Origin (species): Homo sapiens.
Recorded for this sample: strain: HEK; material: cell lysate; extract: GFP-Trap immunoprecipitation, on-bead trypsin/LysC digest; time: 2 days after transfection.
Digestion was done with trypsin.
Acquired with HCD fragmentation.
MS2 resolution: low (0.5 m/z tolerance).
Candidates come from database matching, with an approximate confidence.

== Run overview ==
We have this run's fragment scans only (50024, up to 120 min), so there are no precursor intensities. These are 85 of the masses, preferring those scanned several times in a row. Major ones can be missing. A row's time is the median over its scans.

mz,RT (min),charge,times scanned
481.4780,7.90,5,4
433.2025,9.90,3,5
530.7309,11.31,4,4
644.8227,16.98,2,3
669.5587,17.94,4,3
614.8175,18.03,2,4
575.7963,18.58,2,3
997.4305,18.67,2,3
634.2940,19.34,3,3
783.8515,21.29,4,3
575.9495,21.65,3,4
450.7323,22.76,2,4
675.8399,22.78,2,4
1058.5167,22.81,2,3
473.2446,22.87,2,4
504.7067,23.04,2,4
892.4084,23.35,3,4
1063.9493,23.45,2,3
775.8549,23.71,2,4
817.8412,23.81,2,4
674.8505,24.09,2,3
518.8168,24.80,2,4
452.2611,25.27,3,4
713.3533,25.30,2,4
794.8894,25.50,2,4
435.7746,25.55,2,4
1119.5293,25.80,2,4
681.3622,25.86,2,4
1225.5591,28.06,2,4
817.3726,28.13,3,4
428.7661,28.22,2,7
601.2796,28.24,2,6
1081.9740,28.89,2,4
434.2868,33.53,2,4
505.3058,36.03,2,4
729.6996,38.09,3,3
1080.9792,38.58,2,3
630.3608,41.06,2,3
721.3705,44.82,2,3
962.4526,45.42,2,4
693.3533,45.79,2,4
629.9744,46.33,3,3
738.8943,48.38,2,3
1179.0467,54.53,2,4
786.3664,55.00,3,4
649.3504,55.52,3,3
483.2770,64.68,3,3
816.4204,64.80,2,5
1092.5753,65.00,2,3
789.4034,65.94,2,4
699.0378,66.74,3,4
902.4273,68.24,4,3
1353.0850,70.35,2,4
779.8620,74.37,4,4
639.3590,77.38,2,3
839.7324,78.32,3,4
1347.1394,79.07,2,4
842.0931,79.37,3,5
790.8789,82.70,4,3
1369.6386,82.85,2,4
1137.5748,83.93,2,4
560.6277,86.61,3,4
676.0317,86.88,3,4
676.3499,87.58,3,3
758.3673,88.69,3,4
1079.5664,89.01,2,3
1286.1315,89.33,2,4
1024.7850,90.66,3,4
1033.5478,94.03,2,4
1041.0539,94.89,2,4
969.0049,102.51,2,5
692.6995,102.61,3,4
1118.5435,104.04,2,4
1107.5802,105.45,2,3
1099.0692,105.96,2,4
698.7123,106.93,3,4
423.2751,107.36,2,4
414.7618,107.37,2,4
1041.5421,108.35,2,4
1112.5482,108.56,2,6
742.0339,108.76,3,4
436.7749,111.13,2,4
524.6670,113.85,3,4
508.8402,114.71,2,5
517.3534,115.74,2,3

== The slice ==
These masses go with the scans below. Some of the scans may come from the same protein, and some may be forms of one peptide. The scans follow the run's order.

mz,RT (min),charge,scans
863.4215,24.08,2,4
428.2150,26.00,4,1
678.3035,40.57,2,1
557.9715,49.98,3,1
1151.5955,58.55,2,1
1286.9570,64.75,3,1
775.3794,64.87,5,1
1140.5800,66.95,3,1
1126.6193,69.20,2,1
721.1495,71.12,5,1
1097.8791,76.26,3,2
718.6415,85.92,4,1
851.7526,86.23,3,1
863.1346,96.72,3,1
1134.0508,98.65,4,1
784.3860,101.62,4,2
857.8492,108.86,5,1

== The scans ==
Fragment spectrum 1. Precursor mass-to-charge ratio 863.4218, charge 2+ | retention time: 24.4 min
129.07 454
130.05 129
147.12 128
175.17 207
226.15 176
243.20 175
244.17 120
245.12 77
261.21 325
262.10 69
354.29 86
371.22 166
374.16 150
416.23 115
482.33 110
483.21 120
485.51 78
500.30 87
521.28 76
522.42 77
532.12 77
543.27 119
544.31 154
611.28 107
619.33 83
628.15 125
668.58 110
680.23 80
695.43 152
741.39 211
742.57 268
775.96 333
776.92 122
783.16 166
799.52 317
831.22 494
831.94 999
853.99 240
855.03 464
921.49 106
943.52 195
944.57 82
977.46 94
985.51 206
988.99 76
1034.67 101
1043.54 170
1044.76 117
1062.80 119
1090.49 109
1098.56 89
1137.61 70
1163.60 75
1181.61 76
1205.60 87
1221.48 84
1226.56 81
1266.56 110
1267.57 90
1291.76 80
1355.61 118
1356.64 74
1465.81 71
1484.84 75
Potential peptides:
#1 KNKEQLSDMMM[Oxidation]INK | low, 55%
#2 KNKEQLSDM[Oxidation]MMINK | very low, 35%
#3 KNKEQLSDMM[Oxidation]MINK | very low, 10%
Peak assignments (best match): {"y1-H2O": 129.07, "y1": 147.12, "b2-NH3": 226.15, "b2": 243.20, "y2": 261.21, "b3-NH3": 354.29, "b3": 371.22, "y3": 374.16, "b4-H2O": 482.33, "b4-NH3": 483.21, "b4": 500.30, "y4": 521.28, "b5-NH3": 611.28, "b5": 628.15, "b6": 741.39, "y12 2+": 742.57, "y6": 783.16, "y13 2+": 799.52, "b8": 943.52, "b8 isotope": 944.57, "y8": 985.51, "y9": 1098.56, "b10": 1205.60, "y10": 1226.56, "y11": 1355.61, "y11 isotope": 1356.64}

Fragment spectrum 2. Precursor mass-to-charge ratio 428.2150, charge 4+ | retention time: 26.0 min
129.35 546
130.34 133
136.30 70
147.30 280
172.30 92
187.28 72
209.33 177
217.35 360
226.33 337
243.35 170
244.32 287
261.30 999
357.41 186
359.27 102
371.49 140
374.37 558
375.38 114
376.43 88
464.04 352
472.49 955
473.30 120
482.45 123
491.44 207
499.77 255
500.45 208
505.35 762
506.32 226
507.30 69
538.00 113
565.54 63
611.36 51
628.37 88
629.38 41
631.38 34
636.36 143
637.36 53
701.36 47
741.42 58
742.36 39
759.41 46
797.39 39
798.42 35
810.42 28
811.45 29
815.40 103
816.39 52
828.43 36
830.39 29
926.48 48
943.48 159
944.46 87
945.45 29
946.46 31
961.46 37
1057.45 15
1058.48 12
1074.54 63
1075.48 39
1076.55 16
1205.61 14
Potential peptides:
#1 KNKEQLSDMMMINK | very high, 99%
Peak assignments: {"y1-H2O": 129.35, "y1": 147.30, "b2-NH3": 226.33, "b2": 243.35, "y2-NH3": 244.32, "y2": 261.30, "y3-NH3": 357.41, "b9 3+": 359.27, "b3 or b6 2+": 371.49, "y3": 374.37, "y3 isotope": 375.38, "b8 2+": 472.49, "b4-H2O": 482.45, "b4": 500.45, "y4": 505.35, "y4 isotope": 506.32, "b9 2+": 538.00, "b5-NH3": 611.36, "b5": 628.37, "b5 isotope": 629.38, "y5": 636.36, "y5 isotope": 637.36, "b6": 741.42, "b7": 828.43, "b8": 943.48, "b8 isotope": 944.46, "b9": 1074.54, "b9 isotope": 1075.48, "b10": 1205.61}

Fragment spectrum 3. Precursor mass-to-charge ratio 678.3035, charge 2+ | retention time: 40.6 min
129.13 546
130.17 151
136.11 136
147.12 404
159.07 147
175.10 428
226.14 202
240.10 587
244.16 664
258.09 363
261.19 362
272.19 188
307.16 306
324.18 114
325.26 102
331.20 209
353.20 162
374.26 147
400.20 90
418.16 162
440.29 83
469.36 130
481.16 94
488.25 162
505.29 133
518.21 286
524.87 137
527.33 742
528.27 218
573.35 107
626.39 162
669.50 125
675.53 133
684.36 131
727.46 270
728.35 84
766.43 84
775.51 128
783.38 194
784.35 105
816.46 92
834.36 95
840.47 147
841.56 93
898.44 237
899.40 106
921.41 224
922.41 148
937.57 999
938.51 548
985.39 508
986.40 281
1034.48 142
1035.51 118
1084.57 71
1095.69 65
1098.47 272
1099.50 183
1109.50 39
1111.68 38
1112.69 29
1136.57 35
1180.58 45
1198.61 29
Compared with scan 2, the neutral mass is about 354.24 Da lighter. Shared peaks include that scan's y1, y2, y3 and y4.
Potential peptides:
#1 EQLSDMM[Oxidation]MINK | low, 60%
#2 EQLSDM[Oxidation]MMINK | very low, 35%
Peak assignments (best match): {"y1-H2O": 129.13, "y1": 147.12, "b2-H2O": 240.10, "y2-NH3": 244.16, "b2": 258.09, "y2": 261.19, "b3-H2O": 353.20, "y3": 374.26, "b4-H2O": 440.29, "y4-NH3": 488.25, "y4": 505.29, "b5": 573.35, "precursor-H2O 2+": 669.50, "y6": 783.38, "y6 isotope": 784.35, "b7-NH3": 834.36, "y7": 898.44, "y7 isotope": 899.40, "y8": 985.39, "y8 isotope": 986.40, "y9": 1098.47, "y9 isotope": 1099.50}

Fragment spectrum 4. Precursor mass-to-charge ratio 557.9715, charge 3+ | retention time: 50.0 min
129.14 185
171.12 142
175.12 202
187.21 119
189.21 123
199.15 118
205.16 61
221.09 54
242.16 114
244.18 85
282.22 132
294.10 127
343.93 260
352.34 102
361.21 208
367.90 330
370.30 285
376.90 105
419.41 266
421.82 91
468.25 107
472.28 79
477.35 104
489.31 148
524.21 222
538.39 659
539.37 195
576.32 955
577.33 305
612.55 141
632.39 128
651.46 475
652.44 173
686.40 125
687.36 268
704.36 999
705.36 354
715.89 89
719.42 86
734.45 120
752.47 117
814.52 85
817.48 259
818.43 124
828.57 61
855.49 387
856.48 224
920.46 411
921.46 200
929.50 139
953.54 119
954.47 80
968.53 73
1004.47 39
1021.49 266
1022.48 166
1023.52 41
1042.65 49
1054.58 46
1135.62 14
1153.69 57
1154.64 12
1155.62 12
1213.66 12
Potential peptides:
#1 KQIPAITCIQSQWR | high, 90%
Peak assignments: {"b2 2+": 129.14, "y1": 175.12, "b3-H2O": 352.34, "y2": 361.21, "b7-H2O 2+": 367.90, "b3": 370.30, "b7 2+": 376.90, "b8-H2O 2+": 419.41, "y3-NH3": 472.28, "y3": 489.31, "b5": 538.39, "b5 isotope": 539.37, "y4": 576.32, "y4 isotope": 577.33, "b6": 651.46, "b6 isotope": 652.44, "y5-H2O": 686.40, "y5-NH3": 687.36, "y5": 704.36, "y5 isotope": 705.36, "b7-H2O": 734.45, "b7": 752.47, "y6": 817.48, "y6 isotope": 818.43, "b8": 855.49, "b8 isotope": 856.48, "y7": 920.46, "y7 isotope": 921.46, "b9": 968.53, "y8-NH3": 1004.47, "y8": 1021.49, "y8 isotope": 1022.48}

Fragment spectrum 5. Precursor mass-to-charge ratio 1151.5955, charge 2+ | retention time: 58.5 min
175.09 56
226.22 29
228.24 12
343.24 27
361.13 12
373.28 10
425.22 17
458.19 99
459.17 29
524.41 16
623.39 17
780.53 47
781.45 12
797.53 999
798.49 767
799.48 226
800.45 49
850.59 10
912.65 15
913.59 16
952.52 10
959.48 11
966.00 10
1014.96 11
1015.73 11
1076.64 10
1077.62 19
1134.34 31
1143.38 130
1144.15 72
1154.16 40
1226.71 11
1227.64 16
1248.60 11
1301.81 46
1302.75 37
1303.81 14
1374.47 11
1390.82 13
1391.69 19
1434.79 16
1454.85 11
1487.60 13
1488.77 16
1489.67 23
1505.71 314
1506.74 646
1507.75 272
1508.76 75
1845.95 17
Potential peptides:
#1 ARDDYKTLINAEDPPMVVVR | very high, 99%
Peak assignments: {"y1": 175.09, "b3": 343.24, "y3": 373.28, "b4": 458.19, "b4 isotope": 459.17, "y7-NH3": 780.53, "y7-NH3 isotope": 781.45, "y7": 797.53, "precursor-NH3 2+": 1143.38, "y13-H2O": 1434.79, "b13": 1505.71}

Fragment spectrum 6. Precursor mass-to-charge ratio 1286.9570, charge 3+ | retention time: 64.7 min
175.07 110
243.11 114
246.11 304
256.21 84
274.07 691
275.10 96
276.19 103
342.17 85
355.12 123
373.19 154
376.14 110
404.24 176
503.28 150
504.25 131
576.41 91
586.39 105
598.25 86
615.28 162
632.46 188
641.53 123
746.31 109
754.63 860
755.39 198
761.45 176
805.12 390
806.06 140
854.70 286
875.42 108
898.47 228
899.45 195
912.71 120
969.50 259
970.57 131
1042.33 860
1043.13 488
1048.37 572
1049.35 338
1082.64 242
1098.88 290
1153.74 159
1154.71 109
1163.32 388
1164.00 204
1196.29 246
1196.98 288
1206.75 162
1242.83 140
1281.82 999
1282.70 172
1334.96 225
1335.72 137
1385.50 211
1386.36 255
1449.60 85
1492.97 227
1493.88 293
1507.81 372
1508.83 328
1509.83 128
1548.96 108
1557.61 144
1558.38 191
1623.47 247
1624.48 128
Potential peptides:
#1 SWVNQMESQTGEASKLPYDVTPEQALAHEEVKTR | very high, 99%
Peak assignments: {"y1": 175.07, "a2": 246.11, "b2-H2O": 256.21, "b2": 274.07, "y2": 276.19, "b3-H2O": 355.12, "b3": 373.19, "y3": 404.24, "y4": 503.28, "b5-NH3": 598.25, "b5": 615.28, "y5": 632.46, "y11 2+": 641.53, "b6": 746.31, "y13 2+": 754.63, "y6": 761.45, "y15 2+": 854.70, "b7": 875.42, "y7": 898.47, "y8": 969.50, "y8 isotope": 970.57, "y18 2+": 1042.33, "y9": 1082.64, "y19 2+": 1098.88, "y10 or y20-H2O 2+": 1153.74, "y32 3+": 1196.29, "y11": 1281.82, "y11 isotope": 1282.70, "y24 2+": 1334.96, "y25 2+": 1385.50, "y26 2+": 1449.60, "y27 2+": 1492.97, "y13": 1507.81, "y13 isotope": 1508.83, "y28 2+": 1557.61}

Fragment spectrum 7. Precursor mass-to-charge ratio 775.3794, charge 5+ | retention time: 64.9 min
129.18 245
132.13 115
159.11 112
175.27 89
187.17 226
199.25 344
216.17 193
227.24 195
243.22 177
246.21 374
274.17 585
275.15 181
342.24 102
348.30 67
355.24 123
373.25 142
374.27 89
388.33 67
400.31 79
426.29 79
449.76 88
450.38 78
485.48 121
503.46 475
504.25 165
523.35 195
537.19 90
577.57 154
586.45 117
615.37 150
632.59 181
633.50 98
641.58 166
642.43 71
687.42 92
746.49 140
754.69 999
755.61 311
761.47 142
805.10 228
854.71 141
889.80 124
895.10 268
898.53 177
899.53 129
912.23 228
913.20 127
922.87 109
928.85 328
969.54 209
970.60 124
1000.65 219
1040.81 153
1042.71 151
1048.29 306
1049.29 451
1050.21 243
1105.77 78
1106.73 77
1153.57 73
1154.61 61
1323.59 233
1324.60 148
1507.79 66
Potential peptides: not identified

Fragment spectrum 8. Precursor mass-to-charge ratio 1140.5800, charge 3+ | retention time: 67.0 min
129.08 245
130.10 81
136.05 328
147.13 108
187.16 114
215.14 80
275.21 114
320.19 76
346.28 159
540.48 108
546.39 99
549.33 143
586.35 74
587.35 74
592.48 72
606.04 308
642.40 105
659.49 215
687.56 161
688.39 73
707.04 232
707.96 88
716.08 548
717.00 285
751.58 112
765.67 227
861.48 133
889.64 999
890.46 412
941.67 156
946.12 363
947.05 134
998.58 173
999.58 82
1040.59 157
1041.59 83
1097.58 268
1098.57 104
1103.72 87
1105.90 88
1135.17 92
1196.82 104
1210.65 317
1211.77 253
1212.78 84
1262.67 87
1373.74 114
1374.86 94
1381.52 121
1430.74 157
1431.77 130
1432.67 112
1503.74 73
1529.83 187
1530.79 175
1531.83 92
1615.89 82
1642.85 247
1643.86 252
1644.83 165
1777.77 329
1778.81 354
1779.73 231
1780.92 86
Potential peptides:
#1 TLSALRSPDVGLYGVIPECGETYHSDLAEAKK | high, 90%
Peak assignments: {"y1-H2O": 129.08, "imm Y": 136.05, "y1": 147.13, "a2": 187.16, "b2": 215.14, "y2": 275.21, "y3": 346.28, "y5": 546.39, "b11 2+": 549.33, "b12 2+": 606.04, "b6": 642.40, "y6": 659.49, "b13 2+": 687.56, "b14 2+": 716.08, "b15 2+": 765.67, "y8": 861.48, "y16 2+": 889.64, "y17 2+": 946.12, "y9": 998.58, "y9 isotope": 999.58, "b10": 1040.59, "b10 isotope": 1041.59, "b11": 1097.58, "b11 isotope": 1098.57, "y20 2+": 1105.90, "b12": 1210.65, "y11": 1262.67, "b13": 1373.74, "b13 isotope": 1374.86, "b14": 1430.74, "b14 isotope": 1431.77, "b15": 1529.83, "b15 isotope": 1530.79, "b16": 1642.85, "b16 isotope": 1643.86, "y16": 1777.77, "y16 isotope": 1778.81}

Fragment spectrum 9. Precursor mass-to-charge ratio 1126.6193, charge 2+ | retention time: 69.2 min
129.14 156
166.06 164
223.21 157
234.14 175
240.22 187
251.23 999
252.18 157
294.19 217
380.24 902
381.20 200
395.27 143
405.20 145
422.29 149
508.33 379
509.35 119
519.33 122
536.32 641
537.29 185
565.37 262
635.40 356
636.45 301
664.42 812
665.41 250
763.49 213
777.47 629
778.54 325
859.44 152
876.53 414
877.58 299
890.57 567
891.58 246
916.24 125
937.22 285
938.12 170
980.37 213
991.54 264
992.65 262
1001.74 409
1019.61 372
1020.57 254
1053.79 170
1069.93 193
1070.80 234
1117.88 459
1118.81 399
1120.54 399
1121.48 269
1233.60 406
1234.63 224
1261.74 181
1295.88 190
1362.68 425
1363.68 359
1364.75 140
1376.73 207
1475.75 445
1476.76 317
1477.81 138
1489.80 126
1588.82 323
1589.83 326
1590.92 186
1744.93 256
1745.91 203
Potential peptides:
#1 LHEKGVLLEIEDLQVNQFK | very high, 99%
Peak assignments: {"y1-H2O": 129.14, "a2": 223.21, "b2-NH3": 234.14, "b2": 251.23, "y2": 294.19, "b3": 380.24, "b3 isotope": 381.20, "y3-NH3": 405.20, "y3": 422.29, "b4": 508.33, "b4 isotope": 509.35, "y4-NH3": 519.33, "y4": 536.32, "y4 isotope": 537.29, "b5": 565.37, "y5": 635.40, "b6": 664.42, "b6 isotope": 665.41, "y6": 763.49, "b7": 777.47, "b7 isotope": 778.54, "y7-NH3 or b15 2+": 859.44, "y7": 876.53, "y7 isotope": 877.58, "b8": 890.57, "b8 isotope": 891.58, "b16 2+": 916.24, "y16 2+": 937.22, "y8": 991.54, "y17 2+": 1001.74, "b9": 1019.61, "b9 isotope": 1020.57, "b18 2+": 1053.79, "precursor-H2O 2+": 1117.88, "y9": 1120.54, "y9 isotope": 1121.48, "y10": 1233.60, "y10 isotope": 1234.63, "b11": 1261.74, "y11": 1362.68, "y11 isotope": 1363.68, "b12": 1376.73, "y12": 1475.75, "y12 isotope": 1476.76, "b13": 1489.80, "y13": 1588.82, "y13 isotope": 1589.83, "y15": 1744.93, "y15 isotope": 1745.91}

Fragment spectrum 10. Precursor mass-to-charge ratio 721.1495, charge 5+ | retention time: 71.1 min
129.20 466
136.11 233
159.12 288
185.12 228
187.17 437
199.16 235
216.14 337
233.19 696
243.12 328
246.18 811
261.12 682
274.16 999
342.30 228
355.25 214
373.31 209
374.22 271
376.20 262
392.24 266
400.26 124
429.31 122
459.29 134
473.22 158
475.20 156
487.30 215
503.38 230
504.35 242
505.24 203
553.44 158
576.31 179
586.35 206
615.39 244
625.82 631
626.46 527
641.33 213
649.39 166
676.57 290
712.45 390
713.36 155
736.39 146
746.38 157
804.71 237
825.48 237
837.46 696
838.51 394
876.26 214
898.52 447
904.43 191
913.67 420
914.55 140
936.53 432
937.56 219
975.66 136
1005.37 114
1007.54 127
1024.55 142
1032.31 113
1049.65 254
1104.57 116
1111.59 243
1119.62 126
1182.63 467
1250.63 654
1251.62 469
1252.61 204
Relative to scan 6, this peptide measures about 257.14 Da lighter. The peaks in common include scan 6's b2, b3, b5 and b6. Shifted by that mass: that scan's y4 to 246.18 (y2 here), y6 to 504.35 (y4 here), y7 to 641.33 (y5 here), y8 to 712.45 (y6 here), y9 to 825.48 (y7 here).
Potential peptides:
#1 SWVNQMESQTGEASKLPYDVTPEQALAHEEVK | very high, 99%
Peak assignments: {"y1-H2O": 129.20, "imm Y": 136.11, "imm W": 159.12, "y2": 246.18, "b2": 274.16, "b3-H2O": 355.25, "b3": 373.31, "a4": 459.29, "b4 or y4-NH3": 487.30, "y4": 504.35, "b5": 615.39, "y11 2+": 625.82, "y5": 641.33, "y12 2+": 676.57, "y6": 712.45, "y6 isotope": 713.36, "b6": 746.38, "y22 3+": 804.71, "y7": 825.48, "y16 2+": 913.67, "y9-NH3": 1007.54, "y9": 1024.55, "y11": 1250.63, "y11 isotope": 1251.62}

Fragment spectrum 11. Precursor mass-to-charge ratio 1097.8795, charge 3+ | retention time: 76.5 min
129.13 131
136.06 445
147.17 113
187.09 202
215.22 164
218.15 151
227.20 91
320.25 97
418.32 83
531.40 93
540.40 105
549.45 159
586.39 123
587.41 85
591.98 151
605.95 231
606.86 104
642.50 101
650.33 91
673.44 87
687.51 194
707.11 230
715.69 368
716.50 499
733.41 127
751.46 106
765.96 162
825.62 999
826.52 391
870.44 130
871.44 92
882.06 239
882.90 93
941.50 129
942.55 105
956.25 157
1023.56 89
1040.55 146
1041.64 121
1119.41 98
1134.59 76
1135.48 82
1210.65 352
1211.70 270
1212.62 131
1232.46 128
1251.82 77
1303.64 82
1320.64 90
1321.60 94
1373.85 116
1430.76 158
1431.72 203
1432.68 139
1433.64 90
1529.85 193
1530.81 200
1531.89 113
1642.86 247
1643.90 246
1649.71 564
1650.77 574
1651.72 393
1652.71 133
Against scan 8, the neutral mass is about 128.10 Da lighter. Recurring here: scan 8's b12 2+, b13, b13 2+, b14, b14 2+, b15, b16 and y1. Shifted by that mass: that scan's y3 to 218.15 (y2 here), y5 to 418.32 (y4 here), y6 to 531.40 (y5 here), y8 to 733.41 (y7 here), y9 to 870.44 (y8 here).
Potential peptides:
#1 TLSALRSPDVGLYGVIPECGETYHSDLAEAK | high, 90%
Peak assignments: {"y1-H2O": 129.13, "imm Y": 136.06, "y1": 147.17, "a2 or b4 2+": 187.09, "b2": 215.22, "y2": 218.15, "y4": 418.32, "y5": 531.40, "b11 2+": 549.45, "b12 2+": 605.95, "b6": 642.50, "b13 2+": 687.51, "b14 2+": 715.69, "y7": 733.41, "y21 3+": 751.46, "y15 2+": 825.62, "y8": 870.44, "y8 isotope": 871.44, "y16 2+": 882.06, "b9": 941.50, "b10-NH3": 1023.56, "b10": 1040.55, "y10": 1134.59, "b12": 1210.65, "y12-NH3": 1303.64, "y12": 1320.64, "y12 isotope": 1321.60, "b13": 1373.85, "b14": 1430.76, "b15": 1529.85, "b16": 1642.86, "b16 isotope": 1643.90, "y15": 1649.71, "y15 isotope": 1650.77}

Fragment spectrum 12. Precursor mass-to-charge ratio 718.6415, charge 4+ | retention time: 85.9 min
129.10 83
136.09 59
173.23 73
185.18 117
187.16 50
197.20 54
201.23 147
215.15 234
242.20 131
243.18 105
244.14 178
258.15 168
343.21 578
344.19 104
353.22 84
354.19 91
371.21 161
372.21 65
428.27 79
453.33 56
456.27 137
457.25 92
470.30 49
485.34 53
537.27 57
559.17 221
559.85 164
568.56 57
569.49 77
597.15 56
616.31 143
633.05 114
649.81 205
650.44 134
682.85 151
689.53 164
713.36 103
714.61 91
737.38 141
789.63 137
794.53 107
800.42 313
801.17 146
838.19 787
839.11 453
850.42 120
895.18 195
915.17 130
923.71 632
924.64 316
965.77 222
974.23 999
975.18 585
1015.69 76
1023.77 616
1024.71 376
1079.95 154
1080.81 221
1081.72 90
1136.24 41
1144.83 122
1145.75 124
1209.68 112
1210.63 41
Potential peptides:
#1 VDQIQEIVTGNPTVIKMVVSFNRGAR | very high, 99%
Peak assignments: {"a2": 187.16, "b2-H2O": 197.20, "b2": 215.15, "b3": 343.21, "a4": 428.27, "b4": 456.27, "y15 3+": 559.17, "y16 3+": 597.15, "y17 3+": 616.31, "y11 2+": 633.05, "y18 3+": 649.81, "y19 3+": 682.85, "b13-H2O 2+ or y12 2+": 689.53, "b6": 713.36, "y14 2+": 789.63, "y15 2+": 838.19, "y16 2+": 895.18, "y17 2+": 923.71, "y18 2+": 974.23, "y19 2+": 1023.77, "y20 2+": 1079.95, "y21 2+": 1144.83}

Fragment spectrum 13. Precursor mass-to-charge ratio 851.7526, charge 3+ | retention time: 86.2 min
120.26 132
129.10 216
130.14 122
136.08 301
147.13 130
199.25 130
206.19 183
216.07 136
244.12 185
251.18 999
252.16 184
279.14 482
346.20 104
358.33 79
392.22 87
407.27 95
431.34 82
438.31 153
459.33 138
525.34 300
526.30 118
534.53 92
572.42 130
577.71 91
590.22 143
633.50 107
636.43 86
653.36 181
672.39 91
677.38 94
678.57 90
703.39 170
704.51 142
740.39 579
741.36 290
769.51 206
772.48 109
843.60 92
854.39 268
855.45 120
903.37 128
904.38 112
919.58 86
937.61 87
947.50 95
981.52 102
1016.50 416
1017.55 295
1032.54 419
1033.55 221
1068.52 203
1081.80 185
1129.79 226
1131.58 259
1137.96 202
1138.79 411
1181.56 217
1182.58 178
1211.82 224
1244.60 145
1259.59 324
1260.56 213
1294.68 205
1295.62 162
Potential peptides:
#1 MFLGD[Dehydrated]NAHLSIINEYLSQSYQK | moderate, 75%
#2 MFLGDNAHLS[Dehydrated]IINEYLSQSYQK | very low, 5%
#3 something unlisted | very low, 20%
Peak assignments (best match): {"y1-H2O": 129.10, "imm Y": 136.08, "y1": 147.13, "a2": 251.18, "b2": 279.14, "b3": 392.22, "y3": 438.31, "y4": 525.34, "y4 isotope": 526.30, "y5": 653.36, "y6": 740.39, "y6 isotope": 741.36, "b14 2+": 769.51, "y14 2+": 843.60, "y16 2+": 947.50, "b9": 981.52, "y8": 1016.50, "y8 isotope": 1017.55, "b10": 1068.52, "y19 2+": 1081.80, "y20 2+": 1137.96, "b11": 1181.56, "b11 isotope": 1182.58, "y21 2+": 1211.82, "y10": 1259.59, "y10 isotope": 1260.56, "b12": 1294.68, "b12 isotope": 1295.62}

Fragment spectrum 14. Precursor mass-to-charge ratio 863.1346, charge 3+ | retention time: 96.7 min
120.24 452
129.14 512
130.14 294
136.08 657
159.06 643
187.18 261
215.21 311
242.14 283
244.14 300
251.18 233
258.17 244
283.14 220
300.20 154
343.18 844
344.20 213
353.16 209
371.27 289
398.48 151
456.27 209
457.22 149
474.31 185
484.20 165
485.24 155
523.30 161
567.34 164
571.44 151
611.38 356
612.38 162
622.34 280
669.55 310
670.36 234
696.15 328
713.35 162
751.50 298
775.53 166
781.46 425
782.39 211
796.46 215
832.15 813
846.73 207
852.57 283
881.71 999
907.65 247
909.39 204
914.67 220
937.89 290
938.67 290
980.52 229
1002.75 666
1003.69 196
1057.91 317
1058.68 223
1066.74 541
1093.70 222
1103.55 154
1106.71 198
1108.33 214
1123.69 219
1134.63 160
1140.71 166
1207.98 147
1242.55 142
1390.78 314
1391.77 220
Compared with scan 12, the neutral mass is about 284.15 Da lighter. Recurring here: that scan's b2, b3, b4 and b6. Shifted by that mass, divided by the ion's charge: scan 12's y15 2+ to 696.15 (y12 2+ here), y17 2+ to 781.46 (y14 2+ here), y18 2+ to 832.15 (y15 2+ here), y19 2+ to 881.71 (y16 2+ here), y21 2+ to 1002.75 (y18 2+ here).
Potential peptides:
#1 VDQIQEIVTGNPTVIKMVVSFNR | very high, 99%
Peak assignments: {"imm F": 120.24, "a2": 187.18, "b2": 215.21, "b3": 343.18, "b4": 456.27, "y4": 523.30, "b5-NH3": 567.34, "y5": 622.34, "y12 2+": 696.15, "b6": 713.35, "y14 2+": 781.46, "y15 2+": 832.15, "y7": 852.57, "y16 2+": 881.71, "y8": 980.52, "y18 2+": 1002.75, "y19 2+": 1066.74, "y9": 1093.70, "y12": 1390.78, "y12 isotope": 1391.77}

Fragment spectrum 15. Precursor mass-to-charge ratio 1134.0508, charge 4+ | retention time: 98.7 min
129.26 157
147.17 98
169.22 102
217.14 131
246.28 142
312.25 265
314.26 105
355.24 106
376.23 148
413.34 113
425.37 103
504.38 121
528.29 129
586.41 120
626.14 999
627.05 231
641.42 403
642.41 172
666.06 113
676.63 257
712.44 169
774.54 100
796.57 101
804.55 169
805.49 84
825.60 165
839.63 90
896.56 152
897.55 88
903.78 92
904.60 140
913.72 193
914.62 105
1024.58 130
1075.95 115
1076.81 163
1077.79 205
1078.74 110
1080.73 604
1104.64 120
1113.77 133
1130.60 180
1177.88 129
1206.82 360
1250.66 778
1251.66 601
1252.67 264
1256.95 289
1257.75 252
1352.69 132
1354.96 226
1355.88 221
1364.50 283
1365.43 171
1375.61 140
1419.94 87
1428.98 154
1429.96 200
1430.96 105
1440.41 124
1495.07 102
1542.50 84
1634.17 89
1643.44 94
Against scan 10, the neutral mass is about 931.46 Da heavier. Shared peaks include that scan's y4, y6, y7, y9, y11, y11 2+, y12 2+ and y16 2+.
Potential peptides:
#1 TDPVDIYKSWVNQMESQTGEASKLPYDVTPEQALAHEEVK | very high, 99%
Peak assignments: {"y1-H2O": 129.26, "y1": 147.17, "b2": 217.14, "y2": 246.28, "b3": 314.26, "b4 or y7 2+": 413.34, "y4": 504.38, "b5": 528.29, "y11 2+": 626.14, "y5 or b6": 641.42, "y12 2+": 676.63, "y6": 712.44, "b7": 804.55, "b7 isotope": 805.49, "y7": 825.60, "b14 2+": 839.63, "y8": 896.56, "y8 isotope": 897.55, "y16 2+": 913.72, "y9": 1024.58, "y19 2+": 1077.79, "y21 2+": 1177.88, "y11": 1250.66, "y11 isotope": 1251.66, "y23 2+": 1256.95, "b24 2+": 1354.96, "y25 2+": 1364.50, "y26-H2O 2+": 1419.94, "y26 2+": 1428.98, "b27 2+": 1542.50}

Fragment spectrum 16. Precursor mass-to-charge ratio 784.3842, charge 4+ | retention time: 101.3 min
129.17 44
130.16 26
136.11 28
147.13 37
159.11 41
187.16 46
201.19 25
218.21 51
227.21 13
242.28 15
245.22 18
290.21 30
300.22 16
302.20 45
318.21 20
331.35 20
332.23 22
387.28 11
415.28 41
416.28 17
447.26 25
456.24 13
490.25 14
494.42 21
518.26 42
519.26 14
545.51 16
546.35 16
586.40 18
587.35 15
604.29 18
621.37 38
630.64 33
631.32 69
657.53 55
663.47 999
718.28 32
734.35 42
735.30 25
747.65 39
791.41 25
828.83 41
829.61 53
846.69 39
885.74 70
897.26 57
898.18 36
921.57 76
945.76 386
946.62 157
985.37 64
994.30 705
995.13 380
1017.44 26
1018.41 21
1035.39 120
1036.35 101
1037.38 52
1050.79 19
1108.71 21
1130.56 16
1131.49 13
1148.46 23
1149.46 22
Potential peptides:
#1 WMEACLGEDLPPTTELEEGLRNGVYLAK | high, 90%
Peak assignments: {"y1-H2O": 129.17, "imm Y": 136.11, "y1": 147.13, "y2-NH3": 201.19, "y2": 218.21, "a2": 290.21, "b2": 318.21, "y3": 331.35, "b3": 447.26, "y4": 494.42, "b4": 518.26, "b4 isotope": 519.26, "b5": 621.37, "y18 3+": 663.47, "b6": 734.35, "b6 isotope": 735.30, "b7": 791.41, "y15 2+": 846.69, "y17 2+": 945.76, "y18 2+": 994.30, "b9-H2O": 1017.44, "b9-H2O isotope": 1018.41, "b9": 1035.39, "b10": 1148.46}

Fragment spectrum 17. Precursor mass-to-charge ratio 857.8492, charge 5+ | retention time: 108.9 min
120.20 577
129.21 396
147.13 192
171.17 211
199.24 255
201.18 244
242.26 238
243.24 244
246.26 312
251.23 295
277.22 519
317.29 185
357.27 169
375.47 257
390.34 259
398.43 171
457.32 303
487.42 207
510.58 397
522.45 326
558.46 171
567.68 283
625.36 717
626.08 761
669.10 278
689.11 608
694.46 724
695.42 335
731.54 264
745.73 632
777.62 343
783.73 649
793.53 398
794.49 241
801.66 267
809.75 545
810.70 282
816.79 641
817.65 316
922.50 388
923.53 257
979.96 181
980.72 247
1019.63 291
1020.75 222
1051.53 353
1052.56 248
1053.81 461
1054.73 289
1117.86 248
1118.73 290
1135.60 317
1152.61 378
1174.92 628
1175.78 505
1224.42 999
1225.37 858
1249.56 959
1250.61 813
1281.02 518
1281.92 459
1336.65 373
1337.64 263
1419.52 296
Compared with scan 9, this peptide measures about 2032.99 Da heavier. Shared peaks include that scan's b2, b7, b9 and b18 2+.
Potential peptides:
#1 LHEKGVLLEIEDLQVNQFKNVIFEISPTEEVGDFEVK | very high, 99%
Peak assignments: {"imm F": 120.20, "y1-H2O": 129.21, "y1": 147.13, "y2": 246.26, "b2": 251.23, "y3-H2O": 357.27, "y3": 375.47, "b9 2+": 510.58, "y4": 522.45, "y11 2+": 625.36, "y12 2+": 669.10, "b12 2+": 689.11, "y6": 694.46, "y6 isotope": 695.42, "b13 2+ or b19 3+": 745.73, "b7": 777.62, "b20 3+": 783.73, "y7": 793.53, "y7 isotope": 794.49, "b14 2+": 809.75, "b21 3+": 816.79, "y8": 922.50, "y8 isotope": 923.53, "b17 2+": 979.96, "b9": 1019.63, "b9 isotope": 1020.75, "y9": 1051.53, "y9 isotope": 1052.56, "b18 2+": 1053.81, "b19 2+": 1117.86, "y10": 1152.61, "b20 2+": 1174.92, "b21 2+": 1224.42, "y11": 1249.56, "y11 isotope": 1250.61, "b22 2+": 1281.02, "y12": 1336.65, "y12 isotope": 1337.64}

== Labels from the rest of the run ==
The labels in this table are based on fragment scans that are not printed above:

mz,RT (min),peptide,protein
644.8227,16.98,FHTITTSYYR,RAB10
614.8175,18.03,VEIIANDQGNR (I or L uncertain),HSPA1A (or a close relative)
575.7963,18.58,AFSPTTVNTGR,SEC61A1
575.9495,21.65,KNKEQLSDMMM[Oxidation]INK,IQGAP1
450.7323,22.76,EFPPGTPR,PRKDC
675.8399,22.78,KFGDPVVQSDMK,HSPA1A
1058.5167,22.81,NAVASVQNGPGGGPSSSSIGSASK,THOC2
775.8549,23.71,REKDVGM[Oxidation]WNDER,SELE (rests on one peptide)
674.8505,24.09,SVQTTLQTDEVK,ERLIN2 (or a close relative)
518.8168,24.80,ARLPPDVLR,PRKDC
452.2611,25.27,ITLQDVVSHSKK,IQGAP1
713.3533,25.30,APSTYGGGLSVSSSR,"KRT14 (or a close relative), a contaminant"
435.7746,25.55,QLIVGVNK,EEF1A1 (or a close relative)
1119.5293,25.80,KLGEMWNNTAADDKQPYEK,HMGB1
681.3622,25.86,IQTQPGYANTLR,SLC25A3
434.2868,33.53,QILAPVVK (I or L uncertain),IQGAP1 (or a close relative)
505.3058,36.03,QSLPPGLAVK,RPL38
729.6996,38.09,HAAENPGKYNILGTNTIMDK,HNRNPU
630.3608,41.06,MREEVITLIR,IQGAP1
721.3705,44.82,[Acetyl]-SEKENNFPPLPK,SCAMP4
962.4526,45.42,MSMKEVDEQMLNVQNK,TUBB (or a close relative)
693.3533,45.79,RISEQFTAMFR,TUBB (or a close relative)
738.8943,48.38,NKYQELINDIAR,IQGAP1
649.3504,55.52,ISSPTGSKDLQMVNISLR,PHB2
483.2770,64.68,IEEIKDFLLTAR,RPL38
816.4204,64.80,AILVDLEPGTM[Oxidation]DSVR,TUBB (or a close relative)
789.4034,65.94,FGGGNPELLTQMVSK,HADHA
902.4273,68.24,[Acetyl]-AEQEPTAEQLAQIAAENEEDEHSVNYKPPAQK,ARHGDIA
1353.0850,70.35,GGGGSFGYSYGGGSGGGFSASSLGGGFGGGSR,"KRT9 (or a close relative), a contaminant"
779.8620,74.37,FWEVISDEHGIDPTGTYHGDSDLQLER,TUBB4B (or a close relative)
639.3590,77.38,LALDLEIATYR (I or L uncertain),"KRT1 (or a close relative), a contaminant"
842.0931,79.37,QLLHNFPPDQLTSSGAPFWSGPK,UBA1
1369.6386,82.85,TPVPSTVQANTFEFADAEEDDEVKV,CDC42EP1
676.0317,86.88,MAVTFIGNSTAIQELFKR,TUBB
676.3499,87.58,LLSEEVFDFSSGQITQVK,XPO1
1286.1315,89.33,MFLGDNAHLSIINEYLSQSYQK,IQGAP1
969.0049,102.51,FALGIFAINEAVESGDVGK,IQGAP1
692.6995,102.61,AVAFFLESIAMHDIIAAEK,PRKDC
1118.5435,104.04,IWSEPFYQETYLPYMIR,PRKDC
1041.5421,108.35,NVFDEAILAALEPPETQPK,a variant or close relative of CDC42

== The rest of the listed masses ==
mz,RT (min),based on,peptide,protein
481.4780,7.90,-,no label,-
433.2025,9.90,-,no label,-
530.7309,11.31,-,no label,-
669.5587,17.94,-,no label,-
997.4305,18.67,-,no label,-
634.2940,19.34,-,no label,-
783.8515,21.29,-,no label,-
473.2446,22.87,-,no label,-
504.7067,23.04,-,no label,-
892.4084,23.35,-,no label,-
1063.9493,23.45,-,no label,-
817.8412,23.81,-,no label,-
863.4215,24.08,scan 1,KNKEQLSDMMM[Oxidation]INK (site uncertain),IQGAP1
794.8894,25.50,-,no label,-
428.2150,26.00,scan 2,KNKEQLSDMMMINK,IQGAP1
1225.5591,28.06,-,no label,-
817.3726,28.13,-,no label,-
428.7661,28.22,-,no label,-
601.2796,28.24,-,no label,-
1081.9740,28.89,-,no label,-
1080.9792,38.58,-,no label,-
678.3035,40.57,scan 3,EQLSDMM[Oxidation]MINK (site uncertain),IQGAP1
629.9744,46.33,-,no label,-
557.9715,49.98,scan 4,KQIPAITCIQSQWR,IQGAP1
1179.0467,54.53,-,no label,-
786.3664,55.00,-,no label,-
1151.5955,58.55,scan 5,ARDDYKTLINAEDPPMVVVR,IQGAP1
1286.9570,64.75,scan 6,SWVNQMESQTGEASKLPYDVTPEQALAHEEVKTR,IQGAP1
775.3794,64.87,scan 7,no label,-
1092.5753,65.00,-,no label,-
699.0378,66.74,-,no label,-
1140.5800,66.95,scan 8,TLSALRSPDVGLYGVIPECGETYHSDLAEAKK,IQGAP1
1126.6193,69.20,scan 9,LHEKGVLLEIEDLQVNQFK,IQGAP1
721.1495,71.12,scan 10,SWVNQMESQTGEASKLPYDVTPEQALAHEEVK,IQGAP1
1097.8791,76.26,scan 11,TLSALRSPDVGLYGVIPECGETYHSDLAEAK,IQGAP1
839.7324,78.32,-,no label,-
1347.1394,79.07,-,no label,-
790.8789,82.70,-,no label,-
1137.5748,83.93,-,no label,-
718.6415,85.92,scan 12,VDQIQEIVTGNPTVIKMVVSFNRGAR,IQGAP1
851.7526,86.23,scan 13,MFLGD[Dehydrated]NAHLSIINEYLSQSYQK (uncertain),"IQGAP1, if the peptide is right"
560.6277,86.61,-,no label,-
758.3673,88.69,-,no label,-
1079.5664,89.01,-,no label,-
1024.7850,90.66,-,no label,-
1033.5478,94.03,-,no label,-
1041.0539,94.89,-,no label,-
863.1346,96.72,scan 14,VDQIQEIVTGNPTVIKMVVSFNR,IQGAP1
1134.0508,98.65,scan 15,TDPVDIYKSWVNQMESQTGEASKLPYDVTPEQALAHEEVK,IQGAP1
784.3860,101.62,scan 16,WMEACLGEDLPPTTELEEGLRNGVYLAK,IQGAP1
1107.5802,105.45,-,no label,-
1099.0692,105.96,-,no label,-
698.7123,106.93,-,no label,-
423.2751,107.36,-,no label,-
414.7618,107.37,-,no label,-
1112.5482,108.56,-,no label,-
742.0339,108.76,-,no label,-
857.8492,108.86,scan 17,LHEKGVLLEIEDLQVNQFKNVIFEISPTEEVGDFEVK,IQGAP1
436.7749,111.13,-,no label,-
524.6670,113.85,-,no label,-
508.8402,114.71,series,"likely an ethoxylated polymer, one of a series with steps of C2H4O",-
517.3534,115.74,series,"likely an ethoxylated polymer, one of a series with steps of C2H4O",-

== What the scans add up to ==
- Scans 1, 2, 3, 4, 5, 6, 8, 9, 10, 11, 12, 14, 15, 16 and 17: 14 peptides of Ras GTPase-activating-like protein IQGAP1 (IQGAP1, P46940). These scans cover residues 53-80, 642-673, 774-787, 851-870, 940-953, 1038-1063, 1089-1130 and 1568-1604 of its 1657 residues. Scan 13 may belong here too.